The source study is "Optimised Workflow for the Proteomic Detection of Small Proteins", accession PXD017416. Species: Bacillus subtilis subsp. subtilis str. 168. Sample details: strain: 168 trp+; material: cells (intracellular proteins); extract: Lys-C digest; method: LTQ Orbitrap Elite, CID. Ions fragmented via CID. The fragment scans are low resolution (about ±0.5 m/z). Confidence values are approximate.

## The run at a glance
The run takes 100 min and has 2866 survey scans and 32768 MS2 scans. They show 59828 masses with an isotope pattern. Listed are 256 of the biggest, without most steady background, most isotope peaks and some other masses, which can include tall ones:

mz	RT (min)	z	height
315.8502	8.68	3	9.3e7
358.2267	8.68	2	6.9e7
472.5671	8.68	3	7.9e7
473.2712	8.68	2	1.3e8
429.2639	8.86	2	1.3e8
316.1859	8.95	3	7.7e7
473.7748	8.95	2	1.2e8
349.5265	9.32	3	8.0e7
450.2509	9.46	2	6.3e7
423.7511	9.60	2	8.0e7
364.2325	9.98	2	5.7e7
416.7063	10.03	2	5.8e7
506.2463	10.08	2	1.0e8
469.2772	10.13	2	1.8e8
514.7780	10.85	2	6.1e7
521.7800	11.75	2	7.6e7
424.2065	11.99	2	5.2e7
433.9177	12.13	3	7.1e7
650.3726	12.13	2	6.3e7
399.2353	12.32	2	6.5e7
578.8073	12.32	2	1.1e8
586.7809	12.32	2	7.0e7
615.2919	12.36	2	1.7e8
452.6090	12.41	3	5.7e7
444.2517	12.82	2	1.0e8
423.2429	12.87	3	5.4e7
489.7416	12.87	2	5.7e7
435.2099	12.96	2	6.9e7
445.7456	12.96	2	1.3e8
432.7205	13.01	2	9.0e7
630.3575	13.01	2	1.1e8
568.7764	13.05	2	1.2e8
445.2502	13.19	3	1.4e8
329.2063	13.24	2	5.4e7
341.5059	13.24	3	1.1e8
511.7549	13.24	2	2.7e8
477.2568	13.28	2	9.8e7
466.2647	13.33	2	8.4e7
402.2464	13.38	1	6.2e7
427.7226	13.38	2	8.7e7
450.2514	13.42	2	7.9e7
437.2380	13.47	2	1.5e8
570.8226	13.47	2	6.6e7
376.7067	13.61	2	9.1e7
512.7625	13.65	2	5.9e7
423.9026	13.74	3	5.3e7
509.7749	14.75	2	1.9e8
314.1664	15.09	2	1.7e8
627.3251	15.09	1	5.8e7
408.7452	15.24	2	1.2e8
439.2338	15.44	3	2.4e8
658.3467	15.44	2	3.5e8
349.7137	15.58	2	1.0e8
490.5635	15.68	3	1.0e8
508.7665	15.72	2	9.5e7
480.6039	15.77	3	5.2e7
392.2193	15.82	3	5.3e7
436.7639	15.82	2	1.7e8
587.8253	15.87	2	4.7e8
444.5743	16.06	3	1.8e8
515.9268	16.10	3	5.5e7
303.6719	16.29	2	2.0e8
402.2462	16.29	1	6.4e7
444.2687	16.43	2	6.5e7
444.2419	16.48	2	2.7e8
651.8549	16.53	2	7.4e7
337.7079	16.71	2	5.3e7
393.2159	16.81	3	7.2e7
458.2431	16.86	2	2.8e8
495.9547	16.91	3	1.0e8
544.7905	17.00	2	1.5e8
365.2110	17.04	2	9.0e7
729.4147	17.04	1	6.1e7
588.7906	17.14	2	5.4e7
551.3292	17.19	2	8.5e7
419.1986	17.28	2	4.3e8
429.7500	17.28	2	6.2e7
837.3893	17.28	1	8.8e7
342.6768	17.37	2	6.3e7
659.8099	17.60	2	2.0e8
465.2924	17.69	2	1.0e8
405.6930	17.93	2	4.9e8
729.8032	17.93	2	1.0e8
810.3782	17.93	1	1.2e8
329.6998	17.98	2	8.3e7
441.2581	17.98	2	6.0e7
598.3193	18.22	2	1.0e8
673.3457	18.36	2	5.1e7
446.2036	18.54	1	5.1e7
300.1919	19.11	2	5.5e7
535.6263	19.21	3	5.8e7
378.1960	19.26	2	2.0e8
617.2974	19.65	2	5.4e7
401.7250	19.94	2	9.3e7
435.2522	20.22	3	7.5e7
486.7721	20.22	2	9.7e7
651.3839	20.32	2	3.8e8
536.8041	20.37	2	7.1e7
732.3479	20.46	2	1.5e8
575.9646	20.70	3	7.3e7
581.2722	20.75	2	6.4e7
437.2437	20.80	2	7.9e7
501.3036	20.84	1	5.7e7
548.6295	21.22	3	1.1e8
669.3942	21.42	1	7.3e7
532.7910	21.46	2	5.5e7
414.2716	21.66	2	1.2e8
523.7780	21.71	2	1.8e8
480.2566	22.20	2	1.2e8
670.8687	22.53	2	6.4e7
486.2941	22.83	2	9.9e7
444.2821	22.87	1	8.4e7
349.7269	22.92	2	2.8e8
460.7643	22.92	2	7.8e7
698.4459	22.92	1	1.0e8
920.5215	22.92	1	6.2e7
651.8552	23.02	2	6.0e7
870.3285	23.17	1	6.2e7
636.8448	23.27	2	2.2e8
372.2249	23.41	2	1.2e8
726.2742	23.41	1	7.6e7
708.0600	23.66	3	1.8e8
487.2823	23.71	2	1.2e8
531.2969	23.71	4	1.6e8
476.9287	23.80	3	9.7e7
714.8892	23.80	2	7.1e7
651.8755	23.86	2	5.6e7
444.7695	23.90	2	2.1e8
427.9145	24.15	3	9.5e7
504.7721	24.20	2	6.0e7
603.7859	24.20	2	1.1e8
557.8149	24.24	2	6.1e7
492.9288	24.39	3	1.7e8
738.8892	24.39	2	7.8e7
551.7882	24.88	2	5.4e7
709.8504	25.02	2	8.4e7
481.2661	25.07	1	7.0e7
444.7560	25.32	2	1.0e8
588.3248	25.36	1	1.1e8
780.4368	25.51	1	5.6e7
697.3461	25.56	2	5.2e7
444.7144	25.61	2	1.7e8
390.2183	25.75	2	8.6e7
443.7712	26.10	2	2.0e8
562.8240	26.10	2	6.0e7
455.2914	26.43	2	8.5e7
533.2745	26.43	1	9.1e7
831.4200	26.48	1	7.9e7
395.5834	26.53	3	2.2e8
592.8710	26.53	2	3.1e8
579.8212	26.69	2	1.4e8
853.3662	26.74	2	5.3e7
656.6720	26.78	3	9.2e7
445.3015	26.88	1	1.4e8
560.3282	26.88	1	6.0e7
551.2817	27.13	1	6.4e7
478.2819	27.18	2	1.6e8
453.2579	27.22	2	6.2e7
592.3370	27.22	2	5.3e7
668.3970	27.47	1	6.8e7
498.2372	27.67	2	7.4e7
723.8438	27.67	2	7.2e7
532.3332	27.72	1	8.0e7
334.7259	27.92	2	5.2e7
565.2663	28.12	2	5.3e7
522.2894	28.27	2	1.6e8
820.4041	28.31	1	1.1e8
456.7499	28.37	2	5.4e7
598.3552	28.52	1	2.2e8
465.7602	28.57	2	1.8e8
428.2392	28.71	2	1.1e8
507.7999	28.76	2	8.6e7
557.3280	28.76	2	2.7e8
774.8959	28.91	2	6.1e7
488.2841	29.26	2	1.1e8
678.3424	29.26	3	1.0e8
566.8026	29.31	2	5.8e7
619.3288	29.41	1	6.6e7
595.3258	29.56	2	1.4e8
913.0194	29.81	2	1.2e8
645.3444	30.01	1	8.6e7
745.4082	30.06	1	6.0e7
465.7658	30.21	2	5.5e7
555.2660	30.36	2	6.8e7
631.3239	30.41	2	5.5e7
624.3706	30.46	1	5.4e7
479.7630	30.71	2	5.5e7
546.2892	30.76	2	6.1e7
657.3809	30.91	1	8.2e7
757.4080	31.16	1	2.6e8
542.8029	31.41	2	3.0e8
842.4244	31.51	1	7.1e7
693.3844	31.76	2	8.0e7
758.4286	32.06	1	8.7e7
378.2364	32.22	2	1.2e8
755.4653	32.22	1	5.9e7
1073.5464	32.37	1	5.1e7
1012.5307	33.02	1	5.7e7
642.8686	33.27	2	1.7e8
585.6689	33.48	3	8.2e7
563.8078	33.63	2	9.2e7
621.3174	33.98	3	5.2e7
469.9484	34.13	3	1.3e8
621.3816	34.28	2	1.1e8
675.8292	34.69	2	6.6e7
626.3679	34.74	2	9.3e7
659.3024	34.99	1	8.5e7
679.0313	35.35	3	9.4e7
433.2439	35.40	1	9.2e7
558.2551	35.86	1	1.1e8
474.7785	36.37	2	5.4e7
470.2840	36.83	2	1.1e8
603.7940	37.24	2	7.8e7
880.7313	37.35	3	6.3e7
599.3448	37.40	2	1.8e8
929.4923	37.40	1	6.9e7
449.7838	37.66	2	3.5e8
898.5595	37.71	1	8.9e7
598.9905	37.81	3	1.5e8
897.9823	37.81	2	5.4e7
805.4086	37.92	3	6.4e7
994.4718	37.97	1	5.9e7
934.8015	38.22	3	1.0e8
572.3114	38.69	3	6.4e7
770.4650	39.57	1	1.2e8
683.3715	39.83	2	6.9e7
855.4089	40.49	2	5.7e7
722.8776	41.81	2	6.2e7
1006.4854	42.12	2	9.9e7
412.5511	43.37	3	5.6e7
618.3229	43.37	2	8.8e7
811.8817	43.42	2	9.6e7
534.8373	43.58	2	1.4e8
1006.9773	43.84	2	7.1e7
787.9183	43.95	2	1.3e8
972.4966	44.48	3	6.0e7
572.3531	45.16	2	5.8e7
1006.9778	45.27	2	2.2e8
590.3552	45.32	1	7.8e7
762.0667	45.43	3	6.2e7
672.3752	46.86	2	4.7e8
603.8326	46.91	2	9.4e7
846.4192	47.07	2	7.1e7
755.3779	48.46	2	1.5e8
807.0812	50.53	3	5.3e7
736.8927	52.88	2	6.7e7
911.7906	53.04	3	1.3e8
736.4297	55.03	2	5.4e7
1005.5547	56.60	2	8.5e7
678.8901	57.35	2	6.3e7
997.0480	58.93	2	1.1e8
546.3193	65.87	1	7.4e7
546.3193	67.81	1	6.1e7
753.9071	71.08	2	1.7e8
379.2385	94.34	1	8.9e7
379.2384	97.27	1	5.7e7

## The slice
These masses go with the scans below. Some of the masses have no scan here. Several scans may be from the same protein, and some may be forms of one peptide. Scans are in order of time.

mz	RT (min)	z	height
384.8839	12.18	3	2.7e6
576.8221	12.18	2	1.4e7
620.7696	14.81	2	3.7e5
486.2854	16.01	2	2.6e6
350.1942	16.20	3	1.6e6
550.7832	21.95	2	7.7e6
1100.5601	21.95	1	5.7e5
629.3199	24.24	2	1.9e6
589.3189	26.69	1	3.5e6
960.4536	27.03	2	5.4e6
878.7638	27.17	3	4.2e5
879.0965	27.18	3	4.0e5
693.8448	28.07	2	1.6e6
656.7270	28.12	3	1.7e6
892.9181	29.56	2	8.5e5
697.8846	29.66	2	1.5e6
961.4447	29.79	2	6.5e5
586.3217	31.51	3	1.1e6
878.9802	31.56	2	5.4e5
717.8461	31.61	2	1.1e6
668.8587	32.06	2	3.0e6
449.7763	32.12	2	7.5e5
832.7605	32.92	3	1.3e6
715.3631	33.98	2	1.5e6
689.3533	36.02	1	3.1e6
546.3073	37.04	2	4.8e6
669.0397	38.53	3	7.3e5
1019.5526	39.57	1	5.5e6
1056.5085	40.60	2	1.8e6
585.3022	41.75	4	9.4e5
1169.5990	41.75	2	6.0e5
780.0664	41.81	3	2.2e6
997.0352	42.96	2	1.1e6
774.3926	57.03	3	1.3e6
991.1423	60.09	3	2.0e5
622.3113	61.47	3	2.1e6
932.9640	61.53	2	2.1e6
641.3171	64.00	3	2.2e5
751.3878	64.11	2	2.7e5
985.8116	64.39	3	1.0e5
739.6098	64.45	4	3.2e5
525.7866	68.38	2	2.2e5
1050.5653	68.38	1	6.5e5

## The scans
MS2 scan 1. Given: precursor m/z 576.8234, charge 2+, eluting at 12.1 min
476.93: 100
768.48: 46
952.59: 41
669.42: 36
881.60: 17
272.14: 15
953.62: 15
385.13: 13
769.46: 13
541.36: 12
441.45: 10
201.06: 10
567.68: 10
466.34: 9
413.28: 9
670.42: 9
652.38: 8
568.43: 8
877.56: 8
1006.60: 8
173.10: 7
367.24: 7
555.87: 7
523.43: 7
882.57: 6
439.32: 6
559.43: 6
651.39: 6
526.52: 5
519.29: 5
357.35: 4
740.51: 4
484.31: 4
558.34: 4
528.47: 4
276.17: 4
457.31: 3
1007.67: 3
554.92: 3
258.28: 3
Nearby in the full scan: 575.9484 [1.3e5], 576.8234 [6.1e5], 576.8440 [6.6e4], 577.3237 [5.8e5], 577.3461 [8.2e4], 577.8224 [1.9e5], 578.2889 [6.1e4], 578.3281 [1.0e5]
Matched peaks: 276.17 [y2], 413.28 [y3], 541.36 [y4], 669.42 [y5], 768.48 [y6], 881.60 [y7], 441.45 [y7 2+], 952.59 [y8], 476.93 [y8 2+], 526.52 [y9 2+], 201.06 [b2], 272.14 [b3], 484.31 [b5], 740.51 [b7], 877.56 [b8], 439.32 [b8 2+], 1006.60 [b9], 258.28 [y2-H2O], 523.43 [y4-H2O], 651.39 [y5-H2O], 652.38 [y5-NH3], 367.24 [b4-H2O], 466.34 [b5-H2O], 173.10 [a2], 357.35 [a4], 385.13 [b4 or y6 2+], 567.68 [precursor-H2O 2+], 670.42 [y5 13C], 769.46 [y6 13C], 882.57 [y7 13C], 953.62 [y8 13C], 1007.67 [b9 13C]
Peptide call: TVALVQQHEK (confidence 99%)

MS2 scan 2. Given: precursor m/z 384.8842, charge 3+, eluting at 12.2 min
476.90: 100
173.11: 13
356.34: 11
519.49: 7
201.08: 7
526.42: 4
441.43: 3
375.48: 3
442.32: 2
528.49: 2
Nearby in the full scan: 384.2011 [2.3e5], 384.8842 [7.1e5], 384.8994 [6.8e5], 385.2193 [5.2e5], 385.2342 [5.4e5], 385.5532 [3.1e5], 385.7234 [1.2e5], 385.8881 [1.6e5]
Same neutral mass as scan 1, in a different charge state and at about the same time. Recurring here: that scan's b2, y7 2+, y8 2+ and y9 2+.
Matched peaks: 441.43 [y7 2+], 476.90 [y8 2+], 526.42 [y9 2+], 201.08 [b2], 173.11 [a2]
Peptide call: TVALVQQHEK (confidence 90%)

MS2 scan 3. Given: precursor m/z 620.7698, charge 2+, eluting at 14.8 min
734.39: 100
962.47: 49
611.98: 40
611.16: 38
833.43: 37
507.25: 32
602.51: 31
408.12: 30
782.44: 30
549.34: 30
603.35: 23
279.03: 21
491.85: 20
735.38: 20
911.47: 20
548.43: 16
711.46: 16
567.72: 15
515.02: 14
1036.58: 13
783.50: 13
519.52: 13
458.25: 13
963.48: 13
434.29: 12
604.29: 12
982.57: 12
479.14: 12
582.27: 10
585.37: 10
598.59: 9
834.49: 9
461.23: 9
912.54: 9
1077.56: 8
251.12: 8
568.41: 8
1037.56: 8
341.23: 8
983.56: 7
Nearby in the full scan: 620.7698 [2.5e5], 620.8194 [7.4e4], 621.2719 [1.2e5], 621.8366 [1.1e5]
Matched peaks: 434.29 [y4], 549.34 [y5], 734.39 [y7], 833.43 [y8], 962.47 [y9], 1077.56 [y10], 279.03 [b2], 408.12 [b3], 507.25 [b4], 251.12 [a2], 611.98 [precursor-H2O 2+], 735.38 [y7 13C], 834.49 [y8 13C], 963.48 [y9 13C]
Peptide call: YDEVNADESAK (confidence 99%)

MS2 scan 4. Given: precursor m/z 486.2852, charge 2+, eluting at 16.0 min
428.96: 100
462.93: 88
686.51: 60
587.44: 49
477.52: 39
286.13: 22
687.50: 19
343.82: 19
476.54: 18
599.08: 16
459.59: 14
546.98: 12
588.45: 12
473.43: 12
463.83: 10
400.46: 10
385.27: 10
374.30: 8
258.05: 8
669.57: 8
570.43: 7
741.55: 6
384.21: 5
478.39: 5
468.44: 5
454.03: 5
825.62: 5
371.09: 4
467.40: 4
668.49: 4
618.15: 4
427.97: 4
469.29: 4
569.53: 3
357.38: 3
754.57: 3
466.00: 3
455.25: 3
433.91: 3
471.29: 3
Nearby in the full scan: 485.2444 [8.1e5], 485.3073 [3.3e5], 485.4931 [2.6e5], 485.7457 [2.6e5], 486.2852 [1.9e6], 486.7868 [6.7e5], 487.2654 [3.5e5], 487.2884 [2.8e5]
Matched peaks: 374.30 [y3], 473.43 [y4], 587.44 [y5], 686.51 [y6], 343.82 [y6 2+], 286.13 [b2], 385.27 [b3], 668.49 [y6-H2O], 471.29 [a4], 477.52 [precursor-H2O 2+], 588.45 [y5 13C], 687.50 [y6 13C]
Peptide call: ERVNVNLK (confidence 95%)

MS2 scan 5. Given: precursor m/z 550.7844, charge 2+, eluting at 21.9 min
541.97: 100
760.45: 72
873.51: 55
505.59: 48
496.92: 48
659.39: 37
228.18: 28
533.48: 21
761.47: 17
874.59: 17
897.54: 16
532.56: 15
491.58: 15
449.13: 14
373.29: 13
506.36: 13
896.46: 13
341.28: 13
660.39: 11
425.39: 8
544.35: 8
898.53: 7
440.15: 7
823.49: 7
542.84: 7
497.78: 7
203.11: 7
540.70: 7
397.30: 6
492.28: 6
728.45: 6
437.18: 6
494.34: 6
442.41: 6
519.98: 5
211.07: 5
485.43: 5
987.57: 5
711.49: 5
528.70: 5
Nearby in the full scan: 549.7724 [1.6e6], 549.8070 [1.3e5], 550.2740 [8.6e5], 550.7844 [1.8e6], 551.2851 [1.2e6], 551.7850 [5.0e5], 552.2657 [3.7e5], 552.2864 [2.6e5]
Matched peaks: 373.29 [y3], 544.35 [y5], 659.39 [y6], 760.45 [y7], 873.51 [y8], 987.57 [y9], 494.34 [y9 2+], 228.18 [b2], 341.28 [b3], 442.41 [b4], 728.45 [b7], 485.43 [y9-H2O 2+], 211.07 [b2-NH3], 425.39 [b4-NH3], 711.49 [b7-NH3], 541.97 [precursor-H2O 2+], 660.39 [y6 13C], 761.47 [y7 13C], 874.59 [y8 13C]
Peptide call: LNLTDGNPEK (confidence 99%)

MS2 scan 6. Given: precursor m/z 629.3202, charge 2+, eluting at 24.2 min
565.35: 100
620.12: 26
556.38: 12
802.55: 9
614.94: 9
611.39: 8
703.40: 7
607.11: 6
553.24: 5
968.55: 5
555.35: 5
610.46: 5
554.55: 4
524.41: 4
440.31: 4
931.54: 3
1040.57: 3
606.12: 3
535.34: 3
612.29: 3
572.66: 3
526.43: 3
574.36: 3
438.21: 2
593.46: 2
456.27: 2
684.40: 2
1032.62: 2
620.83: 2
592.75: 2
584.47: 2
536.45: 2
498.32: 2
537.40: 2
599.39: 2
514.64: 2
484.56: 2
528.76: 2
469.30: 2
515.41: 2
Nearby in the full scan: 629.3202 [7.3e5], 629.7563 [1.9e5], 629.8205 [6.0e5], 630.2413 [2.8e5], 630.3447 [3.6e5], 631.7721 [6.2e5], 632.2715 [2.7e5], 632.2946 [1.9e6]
Matched peaks: 574.36 [y5], 703.40 [y6], 802.55 [y7], 931.54 [y8], 1032.62 [y9], 565.35 [y10 2+], 456.27 [b5], 555.35 [b6], 684.40 [b7], 1040.57 [b10], 438.21 [b5-H2O], 556.38 [y5-H2O or y10-H2O 2+], 620.12 [precursor-H2O 2+]
Peptide call: GAPTEVENELAK (confidence 99%)

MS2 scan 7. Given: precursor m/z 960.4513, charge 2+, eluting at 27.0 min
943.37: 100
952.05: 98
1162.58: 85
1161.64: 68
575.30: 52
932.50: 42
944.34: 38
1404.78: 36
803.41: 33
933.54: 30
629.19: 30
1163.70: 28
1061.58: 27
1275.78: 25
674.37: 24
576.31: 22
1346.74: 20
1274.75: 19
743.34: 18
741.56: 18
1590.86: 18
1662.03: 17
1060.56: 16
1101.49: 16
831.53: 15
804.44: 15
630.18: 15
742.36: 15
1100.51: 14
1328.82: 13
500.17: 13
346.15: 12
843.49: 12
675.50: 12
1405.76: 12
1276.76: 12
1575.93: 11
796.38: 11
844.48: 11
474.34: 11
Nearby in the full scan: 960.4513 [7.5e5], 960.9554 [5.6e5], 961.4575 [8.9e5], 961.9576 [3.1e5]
Matched peaks: 346.15 [y3], 474.34 [y4], 575.30 [y5], 674.37 [y6], 803.41 [y7], 932.50 [y8], 1060.56 [y9], 1161.64 [y10], 1274.75 [y11], 500.17 [b5-NH3], 629.19 [b6-NH3], 1100.51 [b10-NH3], 576.31 [y5 13C], 630.18 [b6-NH3 13C], 675.50 [y6 13C], 804.44 [y7 13C], 933.54 [y8 13C]
Peptide call: QMAGEEITQEEVTQAQK (confidence 99%)

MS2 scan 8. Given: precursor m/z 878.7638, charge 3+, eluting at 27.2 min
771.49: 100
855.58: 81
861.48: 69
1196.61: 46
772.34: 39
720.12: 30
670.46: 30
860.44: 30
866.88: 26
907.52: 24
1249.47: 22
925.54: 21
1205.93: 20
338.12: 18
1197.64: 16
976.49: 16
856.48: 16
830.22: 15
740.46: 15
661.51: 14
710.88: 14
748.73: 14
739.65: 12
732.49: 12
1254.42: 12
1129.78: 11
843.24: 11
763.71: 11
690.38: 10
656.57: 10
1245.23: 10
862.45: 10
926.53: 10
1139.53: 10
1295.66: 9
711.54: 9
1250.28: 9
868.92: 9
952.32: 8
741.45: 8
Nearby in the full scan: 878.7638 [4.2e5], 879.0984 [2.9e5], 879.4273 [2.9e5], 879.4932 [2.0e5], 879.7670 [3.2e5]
Matched peaks: 732.49 [y7], 861.48 [y8], 976.49 [y9], 1139.53 [y10], 1196.61 [y11], 1295.66 [y12], 855.58 [y16 2+], 1205.93 [y23 2+], 1249.47 [y24 2+], 925.54 [b9], 670.46 [b13 2+], 720.12 [b14 2+], 748.73 [b15 2+], 952.32 [b18 2+], 1129.78 [b22 2+], 907.52 [b9-H2O], 661.51 [b13-H2O 2+], 710.88 [b14-H2O 2+], 739.65 [b15-H2O 2+], 830.22 [b16 2+ or b24 3+], 862.45 [y8 13C], 926.53 [b9 13C], 1197.64 [y11 13C]
Peptide call: HSTSRLVGSPPGYVGYDEGGQLTEK (confidence 90%)

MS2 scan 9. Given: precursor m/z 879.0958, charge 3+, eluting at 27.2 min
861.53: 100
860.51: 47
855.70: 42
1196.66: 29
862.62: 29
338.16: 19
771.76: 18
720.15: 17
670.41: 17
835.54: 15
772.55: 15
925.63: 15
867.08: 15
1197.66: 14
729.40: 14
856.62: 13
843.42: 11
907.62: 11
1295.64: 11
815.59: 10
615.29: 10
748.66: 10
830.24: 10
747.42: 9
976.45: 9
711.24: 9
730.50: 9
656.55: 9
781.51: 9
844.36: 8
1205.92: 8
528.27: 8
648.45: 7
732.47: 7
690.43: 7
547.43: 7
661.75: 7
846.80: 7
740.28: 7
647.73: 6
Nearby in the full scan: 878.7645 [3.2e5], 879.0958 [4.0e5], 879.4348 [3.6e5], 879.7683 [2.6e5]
Matched peaks: 732.47 [y7], 861.53 [y8], 976.45 [y9], 1196.66 [y11], 1295.64 [y12], 648.45 [y12 2+], 855.70 [y16 2+], 1205.92 [y23 2+], 781.51 [b7], 925.63 [b9], 670.41 [b13 2+], 720.15 [b14 2+], 748.66 [b15 2+], 830.24 [b16 2+], 843.42 [y8-H2O], 907.62 [b9-H2O], 711.24 [b14-H2O 2+], 862.62 [y8 13C], 1197.66 [y11 13C]
Peptide call: HSTSRLVGSPPGYVGYDEGGQLTEK selected as M+1 (confidence 90%)

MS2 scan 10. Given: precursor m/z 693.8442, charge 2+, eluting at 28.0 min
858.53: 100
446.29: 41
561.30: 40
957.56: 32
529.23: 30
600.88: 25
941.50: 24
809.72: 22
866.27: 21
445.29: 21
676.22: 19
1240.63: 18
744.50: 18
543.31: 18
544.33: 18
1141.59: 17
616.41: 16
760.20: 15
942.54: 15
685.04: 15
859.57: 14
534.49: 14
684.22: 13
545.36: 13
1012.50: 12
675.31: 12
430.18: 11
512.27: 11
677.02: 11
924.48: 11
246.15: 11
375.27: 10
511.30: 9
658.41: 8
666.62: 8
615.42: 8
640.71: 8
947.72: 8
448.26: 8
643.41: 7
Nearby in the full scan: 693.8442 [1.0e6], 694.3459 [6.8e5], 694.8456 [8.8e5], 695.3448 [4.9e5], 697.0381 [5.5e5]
Matched peaks: 246.15 [y2], 375.27 [y3], 446.29 [y4], 545.36 [y5], 616.41 [y6], 744.50 [y7], 858.53 [y8], 957.56 [y9], 543.31 [y10 2+], 600.88 [y11 2+], 430.18 [b4], 529.23 [b5], 643.41 [b6], 941.50 [b9], 1012.50 [b10], 1141.59 [b11], 1240.63 [b12], 511.30 [b5-H2O], 512.27 [b5-NH3], 924.48 [b9-NH3], 615.42 [a6], 685.04 [precursor-H2O 2+], 859.57 [y8 13C], 942.54 [b9 13C]
Peptide call: DADQVNQAVAQ[+0.9840]VK (confidence 95%)

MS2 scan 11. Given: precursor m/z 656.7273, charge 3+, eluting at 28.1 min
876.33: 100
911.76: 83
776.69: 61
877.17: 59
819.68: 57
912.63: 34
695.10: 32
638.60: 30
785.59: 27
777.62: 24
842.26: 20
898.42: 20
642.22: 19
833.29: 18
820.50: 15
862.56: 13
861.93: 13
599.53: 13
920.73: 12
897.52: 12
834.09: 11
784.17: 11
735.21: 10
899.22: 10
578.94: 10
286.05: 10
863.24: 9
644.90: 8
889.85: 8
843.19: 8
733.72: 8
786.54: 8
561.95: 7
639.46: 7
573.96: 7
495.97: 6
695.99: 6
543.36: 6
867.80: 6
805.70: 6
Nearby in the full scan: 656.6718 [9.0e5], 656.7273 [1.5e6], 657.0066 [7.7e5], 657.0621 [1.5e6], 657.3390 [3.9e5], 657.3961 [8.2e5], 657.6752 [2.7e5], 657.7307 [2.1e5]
Matched peaks: 735.21 [y16 2+], 785.59 [y17 2+], 842.26 [y18 2+], 561.95 [y18 3+], 898.42 [y19 2+], 599.53 [y19 3+], 286.05 [b3], 784.17 [b17 2+], 819.68 [b18 2+], 876.33 [b19 2+], 911.76 [b20 2+], 897.52 [y9-NH3], 776.69 [y17-H2O 2+]
Peptide call: TALITGGGRGIGRATALALAK (confidence 90%)

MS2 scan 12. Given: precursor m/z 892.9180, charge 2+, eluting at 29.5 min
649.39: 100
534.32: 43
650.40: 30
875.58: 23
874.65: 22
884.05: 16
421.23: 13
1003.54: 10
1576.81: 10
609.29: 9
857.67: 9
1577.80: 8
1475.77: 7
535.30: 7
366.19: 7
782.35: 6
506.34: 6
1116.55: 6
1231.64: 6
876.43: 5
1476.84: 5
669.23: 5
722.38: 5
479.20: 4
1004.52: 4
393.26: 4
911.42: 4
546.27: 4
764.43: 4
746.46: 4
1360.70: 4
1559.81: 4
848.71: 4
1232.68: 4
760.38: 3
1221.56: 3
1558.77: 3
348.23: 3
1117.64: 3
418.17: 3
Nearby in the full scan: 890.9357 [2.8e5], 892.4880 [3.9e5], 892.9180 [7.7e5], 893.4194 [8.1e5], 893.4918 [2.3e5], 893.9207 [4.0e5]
Matched peaks: 418.17 [y4], 546.27 [y5], 760.38 [y7], 874.65 [y8], 1003.54 [y9], 1116.55 [y10], 1231.64 [y11], 1360.70 [y12], 1475.77 [y13], 1576.81 [y14], 857.67 [y15 2+], 669.23 [b6], 782.35 [b7], 911.42 [b8], 1558.77 [y14-H2O], 1559.81 [y14-NH3], 764.43 [b7-H2O], 1221.56 [b11-H2O], 884.05 [precursor-H2O 2+], 1004.52 [y9 13C], 1117.64 [y10 13C], 1232.68 [y11 13C], 1476.84 [y13 13C], 1577.80 [y14 13C]
Peptide call: AHTDEDIENTIQAAEK (confidence 99%)

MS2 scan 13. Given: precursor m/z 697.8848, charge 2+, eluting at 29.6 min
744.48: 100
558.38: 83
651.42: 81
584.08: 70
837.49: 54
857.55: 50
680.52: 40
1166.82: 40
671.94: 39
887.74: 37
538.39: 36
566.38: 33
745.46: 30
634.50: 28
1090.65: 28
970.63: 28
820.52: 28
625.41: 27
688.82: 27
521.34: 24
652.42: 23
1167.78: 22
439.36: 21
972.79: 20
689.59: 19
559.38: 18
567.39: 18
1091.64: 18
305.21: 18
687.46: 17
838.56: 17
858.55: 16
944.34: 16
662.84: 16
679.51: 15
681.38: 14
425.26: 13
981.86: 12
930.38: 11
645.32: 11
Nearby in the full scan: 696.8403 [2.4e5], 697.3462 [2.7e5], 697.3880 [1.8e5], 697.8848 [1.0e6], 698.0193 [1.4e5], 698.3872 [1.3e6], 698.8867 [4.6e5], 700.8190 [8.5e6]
Matched peaks: 305.21 [y3], 558.38 [y6], 687.46 [y7], 744.48 [y8], 857.55 [y9], 970.63 [y10], 1166.82 [y12], 584.08 [y12 2+], 425.26 [b4], 538.39 [b5], 651.42 [b6], 837.49 [b8], 1090.65 [b11], 521.34 [b5-NH3], 634.50 [b6-NH3], 820.52 [b8-NH3], 688.82 [precursor-H2O 2+], 559.38 [y6 13C], 652.42 [b6 13C], 745.46 [y8 13C], 838.56 [b8 13C], 858.55 [y9 13C], 1091.64 [b11 13C], 1167.78 [y12 13C]
Peptide call: NNPVLIGEPGVGKT (confidence 99%)

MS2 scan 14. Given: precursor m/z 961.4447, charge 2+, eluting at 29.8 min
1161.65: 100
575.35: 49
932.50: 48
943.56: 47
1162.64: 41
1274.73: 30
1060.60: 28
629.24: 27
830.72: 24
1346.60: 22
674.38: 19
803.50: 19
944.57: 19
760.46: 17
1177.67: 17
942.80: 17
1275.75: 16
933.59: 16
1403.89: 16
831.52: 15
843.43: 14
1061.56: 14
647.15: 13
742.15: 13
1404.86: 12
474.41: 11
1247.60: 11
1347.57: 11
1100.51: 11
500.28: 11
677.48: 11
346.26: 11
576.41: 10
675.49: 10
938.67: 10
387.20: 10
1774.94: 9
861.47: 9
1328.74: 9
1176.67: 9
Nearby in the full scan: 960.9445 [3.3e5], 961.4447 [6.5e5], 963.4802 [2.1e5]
Matched peaks: 346.26 [y3], 474.41 [y4], 575.35 [y5], 674.38 [y6], 803.50 [y7], 932.50 [y8], 1060.60 [y9], 1161.65 [y10], 1274.73 [y11], 1403.89 [y12], 647.15 [b6], 760.46 [b7], 861.47 [b8], 1247.60 [b11], 1346.60 [b12], 1774.94 [b16], 500.28 [b5-H2O], 629.24 [b6-H2O], 843.43 [b8-H2O], 1100.51 [b10-H2O], 576.41 [y5 13C], 675.49 [y6 13C], 933.59 [y8 13C], 1061.56 [y9 13C], 1162.64 [y10 13C], 1275.75 [y11 13C], 1347.57 [b12 13C], 1404.86 [y12 13C]
Peptide call: Q[+0.9840]MAGEEITQEEVTQAQK selected as M+1 (confidence 90%)

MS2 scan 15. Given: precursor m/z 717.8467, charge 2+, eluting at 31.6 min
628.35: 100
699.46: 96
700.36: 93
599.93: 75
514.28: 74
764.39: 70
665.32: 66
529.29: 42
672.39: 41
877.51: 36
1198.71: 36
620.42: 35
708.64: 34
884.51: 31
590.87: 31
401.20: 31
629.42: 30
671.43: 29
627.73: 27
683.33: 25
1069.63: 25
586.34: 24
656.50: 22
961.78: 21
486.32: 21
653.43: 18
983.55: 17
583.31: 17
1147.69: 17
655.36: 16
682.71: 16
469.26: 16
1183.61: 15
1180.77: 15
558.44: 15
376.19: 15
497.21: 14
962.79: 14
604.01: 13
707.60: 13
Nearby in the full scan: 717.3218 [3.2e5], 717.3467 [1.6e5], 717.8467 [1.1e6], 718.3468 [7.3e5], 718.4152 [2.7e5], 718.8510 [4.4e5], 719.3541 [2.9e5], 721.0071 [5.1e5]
Matched peaks: 764.39 [y7], 877.51 [y8], 604.01 [y11 2+], 558.44 [b5], 671.43 [b6], 884.51 [b8], 1069.63 [b10], 1198.71 [b11], 599.93 [b11 2+], 653.43 [b6-H2O or y12 2+], 708.64 [precursor-H2O 2+]
Peptide call: EVESLIGRGQEMS (confidence 99%)

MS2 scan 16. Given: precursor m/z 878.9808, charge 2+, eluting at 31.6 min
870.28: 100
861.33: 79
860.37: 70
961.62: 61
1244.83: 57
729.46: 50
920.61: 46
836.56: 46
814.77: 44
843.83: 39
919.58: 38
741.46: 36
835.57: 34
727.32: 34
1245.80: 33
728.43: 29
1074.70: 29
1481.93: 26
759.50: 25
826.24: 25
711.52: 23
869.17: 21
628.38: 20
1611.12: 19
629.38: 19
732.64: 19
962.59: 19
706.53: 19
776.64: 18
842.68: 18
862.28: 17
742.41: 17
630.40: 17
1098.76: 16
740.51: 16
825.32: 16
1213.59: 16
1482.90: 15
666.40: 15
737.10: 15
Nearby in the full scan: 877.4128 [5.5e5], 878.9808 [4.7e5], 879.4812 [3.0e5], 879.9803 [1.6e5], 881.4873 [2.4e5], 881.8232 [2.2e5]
Matched peaks: 961.62 [y9], 1074.70 [y10], 1244.83 [y12], 814.77 [y16 2+], 1481.93 [b15], 741.46 [b15 2+], 666.40 [b7-NH3], 835.57 [b9-H2O], 836.56 [b9-NH3], 870.28 [precursor-H2O 2+], 962.59 [y9 13C], 1245.80 [y12 13C], 1482.90 [b15 13C]
Peptide call: EGVNIGLIGRTSANVEK (confidence 90%)

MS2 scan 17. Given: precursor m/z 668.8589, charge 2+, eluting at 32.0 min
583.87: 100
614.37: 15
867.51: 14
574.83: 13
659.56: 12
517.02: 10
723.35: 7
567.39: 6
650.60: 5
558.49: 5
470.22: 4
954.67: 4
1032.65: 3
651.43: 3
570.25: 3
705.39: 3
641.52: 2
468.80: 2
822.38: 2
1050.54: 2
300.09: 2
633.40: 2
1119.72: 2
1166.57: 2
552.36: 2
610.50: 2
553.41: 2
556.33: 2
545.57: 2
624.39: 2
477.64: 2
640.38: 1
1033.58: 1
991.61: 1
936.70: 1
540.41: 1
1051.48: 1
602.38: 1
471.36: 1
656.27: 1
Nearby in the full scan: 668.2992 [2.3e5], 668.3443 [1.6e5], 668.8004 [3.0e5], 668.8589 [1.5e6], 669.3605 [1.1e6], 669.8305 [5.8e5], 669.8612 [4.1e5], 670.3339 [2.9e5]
Matched peaks: 614.37 [y6], 867.51 [y9], 954.67 [y10], 583.87 [y12 2+], 470.22 [b5], 567.39 [b6], 723.35 [b8], 1119.72 [b12], 468.80 [y10-H2O 2+], 574.83 [y12-H2O 2+], 705.39 [b8-H2O], 659.56 [precursor-H2O 2+], 471.36 [b5 13C]
Peptide call: GLPDSPGVPEGIAK (confidence 99%)

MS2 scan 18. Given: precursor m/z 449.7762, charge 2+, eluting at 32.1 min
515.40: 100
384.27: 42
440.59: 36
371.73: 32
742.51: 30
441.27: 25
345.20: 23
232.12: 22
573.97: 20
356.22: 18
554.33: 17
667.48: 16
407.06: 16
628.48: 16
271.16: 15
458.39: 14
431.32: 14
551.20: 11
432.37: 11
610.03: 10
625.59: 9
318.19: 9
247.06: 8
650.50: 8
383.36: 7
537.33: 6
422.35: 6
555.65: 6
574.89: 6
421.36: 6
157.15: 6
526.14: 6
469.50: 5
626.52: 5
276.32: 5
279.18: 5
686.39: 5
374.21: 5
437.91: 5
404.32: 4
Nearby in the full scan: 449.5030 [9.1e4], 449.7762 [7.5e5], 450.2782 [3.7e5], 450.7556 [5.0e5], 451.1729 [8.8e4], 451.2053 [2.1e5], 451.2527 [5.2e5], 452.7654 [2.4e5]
Matched peaks: 232.12 [y2], 345.20 [y3], 458.39 [y4], 515.40 [y5], 628.48 [y6], 742.51 [y7], 371.73 [y7 2+], 421.36 [y8 2+], 271.16 [b3], 384.27 [b4], 554.33 [b6], 667.48 [b7], 537.33 [b6-NH3], 650.50 [b7-NH3], 440.59 [precursor-H2O 2+]
Peptide call: GVNIGLIGR (confidence 99%)

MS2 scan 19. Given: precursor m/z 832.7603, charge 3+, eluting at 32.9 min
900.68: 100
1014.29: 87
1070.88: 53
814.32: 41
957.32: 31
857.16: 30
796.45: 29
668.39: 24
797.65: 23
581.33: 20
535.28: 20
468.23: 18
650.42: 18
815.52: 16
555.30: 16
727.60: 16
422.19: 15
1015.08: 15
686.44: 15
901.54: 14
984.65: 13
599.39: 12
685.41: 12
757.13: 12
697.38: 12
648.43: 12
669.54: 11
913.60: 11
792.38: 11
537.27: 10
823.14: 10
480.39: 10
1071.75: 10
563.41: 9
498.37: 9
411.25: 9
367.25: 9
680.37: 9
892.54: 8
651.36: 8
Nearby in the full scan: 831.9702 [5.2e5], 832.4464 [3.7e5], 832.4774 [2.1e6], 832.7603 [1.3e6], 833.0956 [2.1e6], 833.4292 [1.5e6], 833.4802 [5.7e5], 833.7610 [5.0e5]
Matched peaks: 555.30 [y5], 814.32 [y8], 913.60 [y9], 984.65 [y10], 727.60 [y15 2+], 857.16 [y18 2+], 900.68 [y19 2+], 957.32 [y20 2+], 1014.29 [y21 2+], 1070.88 [y22 2+], 697.38 [b7], 757.13 [b16 2+], 792.38 [b17 2+], 892.54 [b19 2+], 796.45 [y8-H2O], 680.37 [b7-NH3], 815.52 [y8 13C]
Peptide call: AGDIINISSTAGQRGAAVTSAYSASK (confidence 90%)

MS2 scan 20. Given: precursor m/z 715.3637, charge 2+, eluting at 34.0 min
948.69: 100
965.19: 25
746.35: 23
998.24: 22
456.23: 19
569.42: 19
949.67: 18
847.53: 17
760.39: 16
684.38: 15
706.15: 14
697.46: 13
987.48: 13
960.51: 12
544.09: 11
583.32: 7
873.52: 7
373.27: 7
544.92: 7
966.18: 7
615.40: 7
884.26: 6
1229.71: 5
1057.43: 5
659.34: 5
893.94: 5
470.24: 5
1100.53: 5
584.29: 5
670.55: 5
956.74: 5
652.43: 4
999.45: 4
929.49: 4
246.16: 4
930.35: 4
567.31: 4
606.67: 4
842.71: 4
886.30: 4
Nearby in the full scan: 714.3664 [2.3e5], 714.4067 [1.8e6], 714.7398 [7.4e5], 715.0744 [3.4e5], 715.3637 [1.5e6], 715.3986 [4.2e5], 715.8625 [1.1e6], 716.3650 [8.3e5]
Against scan 5, this peptide measures about 329.16 Da heavier. The peaks in common include that scan's y3, y6, y7, y8 and y9. Shifted by that mass: scan 5's b3 to 670.55 (b6 here), b7 to 1057.43 (b10 here).
Matched peaks: 373.27 [y3], 659.34 [y6], 760.39 [y7], 873.52 [y8], 987.48 [y9], 1100.53 [y10], 1229.71 [y11], 615.40 [y11 2+], 670.55 [b6], 1057.43 [b10], 470.24 [y4-NH3], 652.43 [b6-H2O]
Peptide call: SIELNLTDGNPEK (confidence 99%)

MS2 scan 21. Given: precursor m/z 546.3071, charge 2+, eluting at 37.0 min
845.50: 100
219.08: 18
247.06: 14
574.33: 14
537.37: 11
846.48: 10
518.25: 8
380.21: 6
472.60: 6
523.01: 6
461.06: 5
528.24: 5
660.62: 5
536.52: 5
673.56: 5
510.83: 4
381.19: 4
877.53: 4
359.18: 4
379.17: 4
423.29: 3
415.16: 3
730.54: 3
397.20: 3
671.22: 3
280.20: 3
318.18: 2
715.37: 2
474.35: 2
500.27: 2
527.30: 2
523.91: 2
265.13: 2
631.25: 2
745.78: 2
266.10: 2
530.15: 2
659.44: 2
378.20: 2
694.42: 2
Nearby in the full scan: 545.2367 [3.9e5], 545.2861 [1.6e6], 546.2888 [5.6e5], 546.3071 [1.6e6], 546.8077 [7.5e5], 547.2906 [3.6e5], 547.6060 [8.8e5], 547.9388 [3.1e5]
Matched peaks: 574.33 [y5], 673.56 [y6], 730.54 [y7], 845.50 [y8], 423.29 [y8 2+], 247.06 [b2], 518.25 [b5], 631.25 [b6], 500.27 [b5-H2O], 219.08 [a2], 537.37 [precursor-H2O 2+], 846.48 [y8 13C]
Peptide call: FVN[+0.9840]GVLSNIK (confidence 99%)

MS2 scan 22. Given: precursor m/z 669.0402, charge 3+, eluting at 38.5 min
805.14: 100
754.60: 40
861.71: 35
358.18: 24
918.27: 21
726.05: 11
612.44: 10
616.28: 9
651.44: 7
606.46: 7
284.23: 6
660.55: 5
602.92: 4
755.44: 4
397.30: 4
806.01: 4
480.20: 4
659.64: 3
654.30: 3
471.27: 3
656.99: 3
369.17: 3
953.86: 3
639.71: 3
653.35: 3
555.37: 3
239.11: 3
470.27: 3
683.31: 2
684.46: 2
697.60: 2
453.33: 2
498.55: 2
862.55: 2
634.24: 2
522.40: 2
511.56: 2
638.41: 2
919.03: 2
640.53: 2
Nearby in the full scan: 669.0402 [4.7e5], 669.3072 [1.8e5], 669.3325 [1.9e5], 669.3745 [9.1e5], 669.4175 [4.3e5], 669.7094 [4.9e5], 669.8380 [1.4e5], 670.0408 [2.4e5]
Matched peaks: 638.41 [y6], 511.56 [y10 2+], 697.60 [y14 2+], 726.05 [y15 2+], 754.60 [y16 2+], 805.14 [y17 2+], 861.71 [y18 2+], 918.27 [y19 2+], 284.23 [b3], 397.30 [b4], 498.55 [b5], 555.37 [b6], 612.44 [b7]
Peptide call: VALITGGDSGIGRAVSVAYAK (confidence 99%)

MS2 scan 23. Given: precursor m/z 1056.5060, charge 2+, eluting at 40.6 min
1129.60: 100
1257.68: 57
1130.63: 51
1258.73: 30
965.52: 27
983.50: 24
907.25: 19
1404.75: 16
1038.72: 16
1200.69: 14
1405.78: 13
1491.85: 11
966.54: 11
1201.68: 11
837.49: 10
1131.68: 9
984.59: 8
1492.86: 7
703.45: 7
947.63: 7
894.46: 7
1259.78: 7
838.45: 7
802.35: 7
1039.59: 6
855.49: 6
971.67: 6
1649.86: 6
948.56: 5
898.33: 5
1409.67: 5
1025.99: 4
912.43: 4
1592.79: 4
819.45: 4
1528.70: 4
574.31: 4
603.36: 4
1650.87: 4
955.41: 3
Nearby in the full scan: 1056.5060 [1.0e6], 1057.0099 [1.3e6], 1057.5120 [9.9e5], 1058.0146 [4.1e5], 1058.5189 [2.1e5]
Against scan 6, this peptide measures about 854.37 Da heavier. Shared peaks include that scan's y5, y6 and y7. Shifted by that mass: that scan's b6 to 1409.67 (b14 here).
Matched peaks: 574.31 [y5], 703.45 [y6], 802.35 [y7], 1129.60 [y10], 1200.69 [y11], 1257.68 [y12], 1404.75 [y13], 1491.85 [y14], 1592.79 [y15], 1649.86 [y16], 907.25 [y17 2+], 971.67 [y18 2+], 855.49 [b8], 912.43 [b9], 983.50 [b10], 1409.67 [b14], 603.36 [b6-H2O], 837.49 [b8-H2O], 894.46 [b9-H2O], 965.52 [b10-H2O], 955.41 [a10], 966.54 [b10-H2O 13C], 984.59 [b10 13C], 1130.63 [y10 13C], 1201.68 [y11 13C], 1258.73 [y12 13C], 1405.78 [y13 13C], 1492.86 [y14 13C], 1650.87 [y16 13C]
Peptide call: VAEYGTSFGAPTEVENELAK (confidence 99%)

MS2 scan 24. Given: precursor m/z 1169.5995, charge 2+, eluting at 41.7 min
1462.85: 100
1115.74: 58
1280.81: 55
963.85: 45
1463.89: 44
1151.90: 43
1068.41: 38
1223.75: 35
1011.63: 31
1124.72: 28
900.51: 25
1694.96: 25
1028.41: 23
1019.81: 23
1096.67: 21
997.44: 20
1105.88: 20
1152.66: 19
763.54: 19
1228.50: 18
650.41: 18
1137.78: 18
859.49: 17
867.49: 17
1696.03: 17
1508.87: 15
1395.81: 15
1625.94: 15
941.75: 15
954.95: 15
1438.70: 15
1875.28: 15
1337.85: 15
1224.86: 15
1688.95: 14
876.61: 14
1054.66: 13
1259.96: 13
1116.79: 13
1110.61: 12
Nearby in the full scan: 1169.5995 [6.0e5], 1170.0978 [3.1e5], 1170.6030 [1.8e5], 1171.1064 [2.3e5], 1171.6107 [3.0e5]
Matched peaks: 650.41 [y6], 763.54 [y7], 900.51 [y8], 1115.74 [y10], 1228.50 [y11], 1462.85 [y13], 1625.94 [y14], 963.85 [y17 2+], 876.61 [b8], 1110.61 [b10], 1223.75 [b11], 1438.70 [b13], 1688.95 [b15], 1068.41 [b19 2+], 1096.67 [b20 2+], 859.49 [b8-NH3], 1011.63 [b18 2+ or y9-NH3], 1028.41 [y9 or y18 2+], 1116.79 [y10 13C], 1224.86 [b11 13C], 1463.89 [y13 13C]
Peptide call: GLIEGENYPHLSQHIGEFLGK (confidence 99%)

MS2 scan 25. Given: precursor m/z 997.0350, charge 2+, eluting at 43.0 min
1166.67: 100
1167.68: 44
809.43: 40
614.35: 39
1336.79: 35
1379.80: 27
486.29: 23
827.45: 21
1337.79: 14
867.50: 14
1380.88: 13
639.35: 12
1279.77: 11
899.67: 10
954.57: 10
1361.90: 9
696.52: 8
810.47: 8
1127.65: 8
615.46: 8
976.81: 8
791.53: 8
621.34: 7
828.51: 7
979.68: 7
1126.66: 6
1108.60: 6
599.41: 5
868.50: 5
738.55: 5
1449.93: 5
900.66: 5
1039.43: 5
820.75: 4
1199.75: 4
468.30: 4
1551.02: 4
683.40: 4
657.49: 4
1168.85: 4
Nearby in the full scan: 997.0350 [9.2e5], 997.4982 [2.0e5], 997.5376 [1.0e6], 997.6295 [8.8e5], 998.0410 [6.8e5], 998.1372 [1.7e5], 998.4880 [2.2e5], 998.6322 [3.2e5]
Relative to scan 17, the neutral mass is about 656.35 Da heavier. Recurring here: scan 17's y6, y9 and y10. Shifted by that mass: scan 17's b5 to 1126.66 (b13 here), b8 to 1379.80 (b16 here).
Matched peaks: 614.35 [y6], 867.50 [y9], 954.57 [y10], 1166.67 [y12], 1279.77 [y13], 1336.79 [y14], 1449.93 [y15], 1551.02 [y16], 657.49 [b8], 827.45 [b10], 1126.66 [b13], 1379.80 [b16], 639.35 [b8-H2O], 809.43 [b10-H2O], 1108.60 [b13-H2O], 1361.90 [b16-H2O], 696.52 [y7-NH3 or b9-H2O], 615.46 [y6 13C], 810.47 [b10-H2O 13C], 828.51 [b10 13C], 868.50 [y9 13C], 1167.68 [y12 13C], 1337.79 [y14 13C], 1380.88 [b16 13C]
Peptide call: AGSGVATLGLPDSPGVPEGIAK (confidence 90%)

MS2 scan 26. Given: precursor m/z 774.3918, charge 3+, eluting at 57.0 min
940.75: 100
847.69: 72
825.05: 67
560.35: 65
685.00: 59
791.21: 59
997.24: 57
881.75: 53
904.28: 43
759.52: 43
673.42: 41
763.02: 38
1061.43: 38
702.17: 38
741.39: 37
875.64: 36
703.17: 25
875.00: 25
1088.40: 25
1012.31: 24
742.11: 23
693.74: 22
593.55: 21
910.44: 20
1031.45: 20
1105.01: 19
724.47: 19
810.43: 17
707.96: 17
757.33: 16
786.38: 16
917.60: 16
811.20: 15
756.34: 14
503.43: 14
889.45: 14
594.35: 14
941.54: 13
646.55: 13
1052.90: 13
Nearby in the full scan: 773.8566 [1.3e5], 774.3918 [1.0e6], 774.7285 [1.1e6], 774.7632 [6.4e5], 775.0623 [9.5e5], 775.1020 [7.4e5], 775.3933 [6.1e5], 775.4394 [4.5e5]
Matched peaks: 503.43 [y4], 560.35 [y5], 673.42 [y6], 786.38 [y7], 917.60 [y8], 646.55 [y11 2+], 810.43 [y14 2+], 875.00 [y15 2+], 940.75 [y16 2+], 997.24 [y17 2+], 1061.43 [y18 2+], 707.96 [y18 3+], 1105.01 [y19 2+], 825.05 [b14 2+], 881.75 [b15 2+], 910.44 [b16 2+], 1031.45 [b18 2+], 1088.40 [b19 2+], 756.34 [b7-NH3]
Peptide call: ISQLMEAEQRMSMLIGELNK (confidence 99%)

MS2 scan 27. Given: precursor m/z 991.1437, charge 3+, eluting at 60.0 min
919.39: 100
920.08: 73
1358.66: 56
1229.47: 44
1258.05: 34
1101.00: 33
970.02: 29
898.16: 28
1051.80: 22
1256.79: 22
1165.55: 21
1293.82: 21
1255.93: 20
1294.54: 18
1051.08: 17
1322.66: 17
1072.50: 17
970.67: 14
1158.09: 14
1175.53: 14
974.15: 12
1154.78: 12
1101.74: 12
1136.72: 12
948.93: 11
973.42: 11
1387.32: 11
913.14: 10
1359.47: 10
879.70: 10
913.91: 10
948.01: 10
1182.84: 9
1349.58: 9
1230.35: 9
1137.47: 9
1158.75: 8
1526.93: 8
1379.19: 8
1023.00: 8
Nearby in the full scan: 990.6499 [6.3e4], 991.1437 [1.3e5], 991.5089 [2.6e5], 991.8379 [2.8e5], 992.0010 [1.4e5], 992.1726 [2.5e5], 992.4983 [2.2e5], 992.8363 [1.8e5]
Matched peaks: 879.70 [y15 2+], 948.01 [y16 2+], 1182.84 [y20 2+], 919.39 [y23 3+], 1175.53 [b20 2+]
Peptide call: TDPFFEQLVHGVLEHQDQLDEM[+15.9949]ISK (confidence 90%)

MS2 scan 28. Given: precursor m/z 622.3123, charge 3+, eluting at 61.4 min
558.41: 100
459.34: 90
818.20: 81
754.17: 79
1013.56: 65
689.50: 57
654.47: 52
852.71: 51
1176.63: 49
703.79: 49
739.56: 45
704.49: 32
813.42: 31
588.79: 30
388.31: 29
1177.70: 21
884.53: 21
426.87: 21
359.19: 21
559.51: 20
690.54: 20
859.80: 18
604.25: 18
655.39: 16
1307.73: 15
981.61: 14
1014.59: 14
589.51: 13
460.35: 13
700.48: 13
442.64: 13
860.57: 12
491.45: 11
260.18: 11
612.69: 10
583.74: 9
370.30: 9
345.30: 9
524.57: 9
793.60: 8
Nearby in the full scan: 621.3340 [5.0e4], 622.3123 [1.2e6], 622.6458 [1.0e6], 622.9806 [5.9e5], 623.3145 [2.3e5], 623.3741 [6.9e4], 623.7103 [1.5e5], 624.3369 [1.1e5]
Matched peaks: 260.18 [y2], 388.31 [y3], 459.34 [y4], 558.41 [y5], 689.50 [y6], 345.30 [y6 2+], 852.71 [y7], 426.87 [y7 2+], 981.61 [y8], 491.45 [y8 2+], 583.74 [y10 2+], 754.17 [y13 2+], 818.20 [y14 2+], 359.19 [b3], 700.48 [b6], 813.42 [b7], 884.53 [b8], 442.64 [b8 2+], 1013.56 [b9], 1176.63 [b10], 588.79 [b10 2+], 1307.73 [b11], 654.47 [b11 2+], 703.79 [b12 2+], 739.56 [b13 2+], 859.80 [b15 2+], 370.30 [y3-H2O], 460.35 [y4 13C], 559.51 [y5 13C], 690.54 [y6 13C], 1014.59 [b9 13C], 1177.70 [b10 13C]
Peptide call: VMQPEDLAEYMVAQLK (confidence 99%)

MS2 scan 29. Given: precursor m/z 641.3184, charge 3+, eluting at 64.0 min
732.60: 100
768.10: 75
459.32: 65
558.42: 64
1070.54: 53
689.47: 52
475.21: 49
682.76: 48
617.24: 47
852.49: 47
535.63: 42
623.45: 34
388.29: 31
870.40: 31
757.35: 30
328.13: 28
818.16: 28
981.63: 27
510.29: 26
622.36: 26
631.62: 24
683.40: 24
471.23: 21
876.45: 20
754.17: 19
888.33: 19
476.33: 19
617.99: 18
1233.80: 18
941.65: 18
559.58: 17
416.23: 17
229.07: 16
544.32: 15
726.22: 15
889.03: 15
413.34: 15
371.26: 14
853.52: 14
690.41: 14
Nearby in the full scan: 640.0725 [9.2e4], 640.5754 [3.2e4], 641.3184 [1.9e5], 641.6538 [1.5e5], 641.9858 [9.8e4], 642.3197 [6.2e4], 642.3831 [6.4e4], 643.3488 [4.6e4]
Relative to scan 28, this peptide measures about 57.02 Da heavier. Shared peaks include scan 28's y3, y4, y5, y6, y7, y8, y13 2+ and y14 2+. Shifted by that mass, divided by the ion's charge: that scan's b3 to 416.23, b6 to 757.35, b7 to 870.40, b8 2+ to 471.23, b9 to 1070.54.
Matched peaks: 388.29 [y3], 459.32 [y4], 558.42 [y5], 689.47 [y6], 852.49 [y7], 981.63 [y8], 754.17 [y13 2+], 818.16 [y14 2+], 416.23 [b3], 757.35 [b6], 870.40 [b7], 471.23 [b8 2+], 1070.54 [b9], 535.63 [b9 2+], 617.24 [b10 2+], 682.76 [b11 2+], 732.60 [b12 2+], 768.10 [b13 2+], 888.33 [b15 2+], 371.26 [y3-NH3], 559.58 [y5 13C], 690.41 [y6 13C], 853.52 [y7 13C]
Peptide call: VM[+57.0215]QPEDLAEYMVAQLK (confidence 65%)

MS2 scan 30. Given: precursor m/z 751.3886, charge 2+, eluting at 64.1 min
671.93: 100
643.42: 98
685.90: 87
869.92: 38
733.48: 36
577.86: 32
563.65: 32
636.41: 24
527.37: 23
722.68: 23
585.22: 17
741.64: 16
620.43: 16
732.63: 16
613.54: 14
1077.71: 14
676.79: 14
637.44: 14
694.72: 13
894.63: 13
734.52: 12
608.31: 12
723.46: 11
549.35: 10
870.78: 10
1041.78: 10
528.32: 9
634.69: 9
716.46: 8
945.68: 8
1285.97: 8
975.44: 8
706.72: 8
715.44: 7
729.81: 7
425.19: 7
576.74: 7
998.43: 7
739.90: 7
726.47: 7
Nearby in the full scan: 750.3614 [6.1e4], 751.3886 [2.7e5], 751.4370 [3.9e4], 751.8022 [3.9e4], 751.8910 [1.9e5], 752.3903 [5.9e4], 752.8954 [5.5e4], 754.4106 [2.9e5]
Matched peaks: 425.19 [y4], 894.63 [y8], 1041.78 [y9], 1285.97 [y11], 643.42 [y11 2+], 608.31 [b5], 1077.71 [b9], 636.41 [b11 2+], 685.90 [b12 2+]
Peptide call: TDPFFEQLVHGVL (confidence 99%)

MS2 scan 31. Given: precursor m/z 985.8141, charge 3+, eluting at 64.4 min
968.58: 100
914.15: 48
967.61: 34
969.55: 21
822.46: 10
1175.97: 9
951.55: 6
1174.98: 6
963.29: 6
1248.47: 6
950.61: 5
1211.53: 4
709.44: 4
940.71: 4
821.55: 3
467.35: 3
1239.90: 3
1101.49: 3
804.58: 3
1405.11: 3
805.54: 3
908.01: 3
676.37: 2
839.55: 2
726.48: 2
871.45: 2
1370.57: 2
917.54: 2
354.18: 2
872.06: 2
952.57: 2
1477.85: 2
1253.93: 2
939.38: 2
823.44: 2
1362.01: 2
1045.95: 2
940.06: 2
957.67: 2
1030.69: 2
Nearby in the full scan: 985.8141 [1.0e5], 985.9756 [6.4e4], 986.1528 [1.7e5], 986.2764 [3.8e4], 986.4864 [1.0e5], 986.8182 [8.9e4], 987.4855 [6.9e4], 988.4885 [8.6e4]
Matched peaks: 963.29 [y8], 871.45 [y15 2+], 1248.47 [y21 2+], 914.15 [y23 3+], 1405.11 [b24 2+]
Peptide call: TDPFFEQLVHGVLEHQDQLDEMISK (confidence 90%)

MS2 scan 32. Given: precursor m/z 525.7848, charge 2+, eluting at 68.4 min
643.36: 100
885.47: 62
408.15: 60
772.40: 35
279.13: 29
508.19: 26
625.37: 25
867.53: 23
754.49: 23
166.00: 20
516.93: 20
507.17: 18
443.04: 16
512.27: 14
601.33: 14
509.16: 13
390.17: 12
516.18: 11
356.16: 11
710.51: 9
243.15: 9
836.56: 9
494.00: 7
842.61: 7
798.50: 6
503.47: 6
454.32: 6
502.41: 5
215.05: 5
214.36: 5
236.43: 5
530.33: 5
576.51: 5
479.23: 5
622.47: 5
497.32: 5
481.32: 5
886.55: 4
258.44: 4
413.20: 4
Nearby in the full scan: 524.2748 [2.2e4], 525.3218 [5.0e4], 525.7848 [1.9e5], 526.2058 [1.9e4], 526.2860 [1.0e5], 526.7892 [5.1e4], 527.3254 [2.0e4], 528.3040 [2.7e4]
Matched peaks: 166.00 [y1], 279.13 [y2], 408.15 [y3], 836.56 [y7], 215.05 [b2], 530.33 [b5], 643.36 [b6], 772.40 [b7], 885.47 [b8], 390.17 [y3-H2O], 413.20 [b4-H2O], 512.27 [b5-H2O], 625.37 [b6-H2O], 867.53 [b8-H2O], 516.93 [precursor-H2O 2+], 886.55 [b8 13C]
Peptide call: TITDVIELF (confidence 90%)

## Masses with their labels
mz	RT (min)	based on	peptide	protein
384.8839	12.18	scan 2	TVALVQQHEK	yheA
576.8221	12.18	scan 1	TVALVQQHEK	yheA
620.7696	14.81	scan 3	YDEVNADESAK	yheA
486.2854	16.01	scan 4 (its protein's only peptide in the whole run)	ERVNVNLK	hsdRR (rests on one peptide)
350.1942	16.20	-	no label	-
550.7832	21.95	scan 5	LNLTDGNPEK	yoxD
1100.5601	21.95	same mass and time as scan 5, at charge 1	LNLTDGNPEK	yoxD
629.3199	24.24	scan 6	GAPTEVENELAK	hemL
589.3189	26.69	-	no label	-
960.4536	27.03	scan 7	QMAGEEITQEEVTQAQK	yheA
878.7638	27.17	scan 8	HSTSRLVGSPPGYVGYDEGGQLTEK	clpC
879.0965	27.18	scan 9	HSTSRLVGSPPGYVGYDEGGQLTEK selected as M+1	clpC
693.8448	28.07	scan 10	DADQVNQAVAQ[+0.9840]VK	yoxD
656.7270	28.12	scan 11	TALITGGGRGIGRATALALAK	yoxD
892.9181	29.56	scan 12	AHTDEDIENTIQAAEK	hemL
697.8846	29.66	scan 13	NNPVLIGEPGVGKT	clpC (or a close relative)
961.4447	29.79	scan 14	Q[+0.9840]MAGEEITQEEVTQAQK selected as M+1	yheA
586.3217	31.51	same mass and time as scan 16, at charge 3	EGVNIGLIGRTSANVEK	yoxD
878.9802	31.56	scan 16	EGVNIGLIGRTSANVEK	yoxD
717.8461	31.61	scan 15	EVESLIGRGQEMS	clpC
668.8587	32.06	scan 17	GLPDSPGVPEGIAK	hemL
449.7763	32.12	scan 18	GVNIGLIGR	yoxD
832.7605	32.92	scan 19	AGDIINISSTAGQRGAAVTSAYSASK	yoxD
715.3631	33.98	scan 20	SIELNLTDGNPEK	yoxD
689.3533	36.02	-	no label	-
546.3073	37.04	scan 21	FVN[+0.9840]GVLSNIK	nusB
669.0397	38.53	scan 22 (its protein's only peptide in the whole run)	VALITGGDSGIGRAVSVAYAK	ydaD (rests on one peptide)
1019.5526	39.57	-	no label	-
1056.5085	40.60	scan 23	VAEYGTSFGAPTEVENELAK	hemL
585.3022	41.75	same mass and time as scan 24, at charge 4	GLIEGENYPHLSQHIGEFLGK	mtnK
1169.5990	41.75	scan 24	GLIEGENYPHLSQHIGEFLGK	mtnK
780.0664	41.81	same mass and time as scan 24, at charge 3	GLIEGENYPHLSQHIGEFLGK	mtnK
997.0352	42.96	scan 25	AGSGVATLGLPDSPGVPEGIAK	hemL
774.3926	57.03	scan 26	ISQLMEAEQRMSMLIGELNK	yheA
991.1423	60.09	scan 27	TDPFFEQLVHGVLEHQDQLDEM[+15.9949]ISK	nusB
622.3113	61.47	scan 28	VMQPEDLAEYMVAQLK	yoxD
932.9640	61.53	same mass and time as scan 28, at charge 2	VMQPEDLAEYMVAQLK	yoxD
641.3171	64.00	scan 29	VM[+57.0215]QPEDLAEYMVAQLK (uncertain)	yoxD, if the peptide is right
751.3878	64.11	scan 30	TDPFFEQLVHGVL	nusB
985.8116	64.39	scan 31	TDPFFEQLVHGVLEHQDQLDEMISK	nusB
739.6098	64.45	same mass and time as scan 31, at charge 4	TDPFFEQLVHGVLEHQDQLDEMISK	nusB
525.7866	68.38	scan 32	TITDVIELF	mtnK
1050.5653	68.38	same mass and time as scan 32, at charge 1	TITDVIELF	mtnK

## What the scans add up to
- Scans 1, 2, 3, 7, 14 and 26: 4 peptides of UPF0342 protein YheA (yheA, O07542). These scans cover residues 29-39 and 56-102 of its 117 residues.
- Scans 5, 10, 11, 16, 18, 19, 20 and 28: 8 peptides of Uncharacterized oxidoreductase YoxD (yoxD, P14802). These scans cover residues 8-45, 66-78, 134-159 and 193-221 of its 238 residues. Scan 29 may belong here too.
- Scans 6, 12, 17, 23 and 25: 5 peptides of Glutamate-1-semialdehyde 2,1-aminomutase (hemL, P30949). These scans cover residues 81-100, 156-177 and 407-422 of its 430 residues.
- Scans 8, 9, 13 and 15: 3 peptides of Negative regulator of genetic competence ClpC/MecB (clpC, P37571). These scans cover residues 63-75, 202-215 and 581-605 of its 810 residues. 1 of the peptides could also come from a close relative.
- Scans 21, 27, 30 and 31: 3 peptides of Transcription antitermination protein NusB (nusB, P54520). These scans cover residues 37-61 and 116-125 of its 131 residues.
- Scans 24 and 32: 2 peptides of Methylthioribose kinase (mtnK, O31663). These scans cover residues 126-146 and 383-391 of its 397 residues.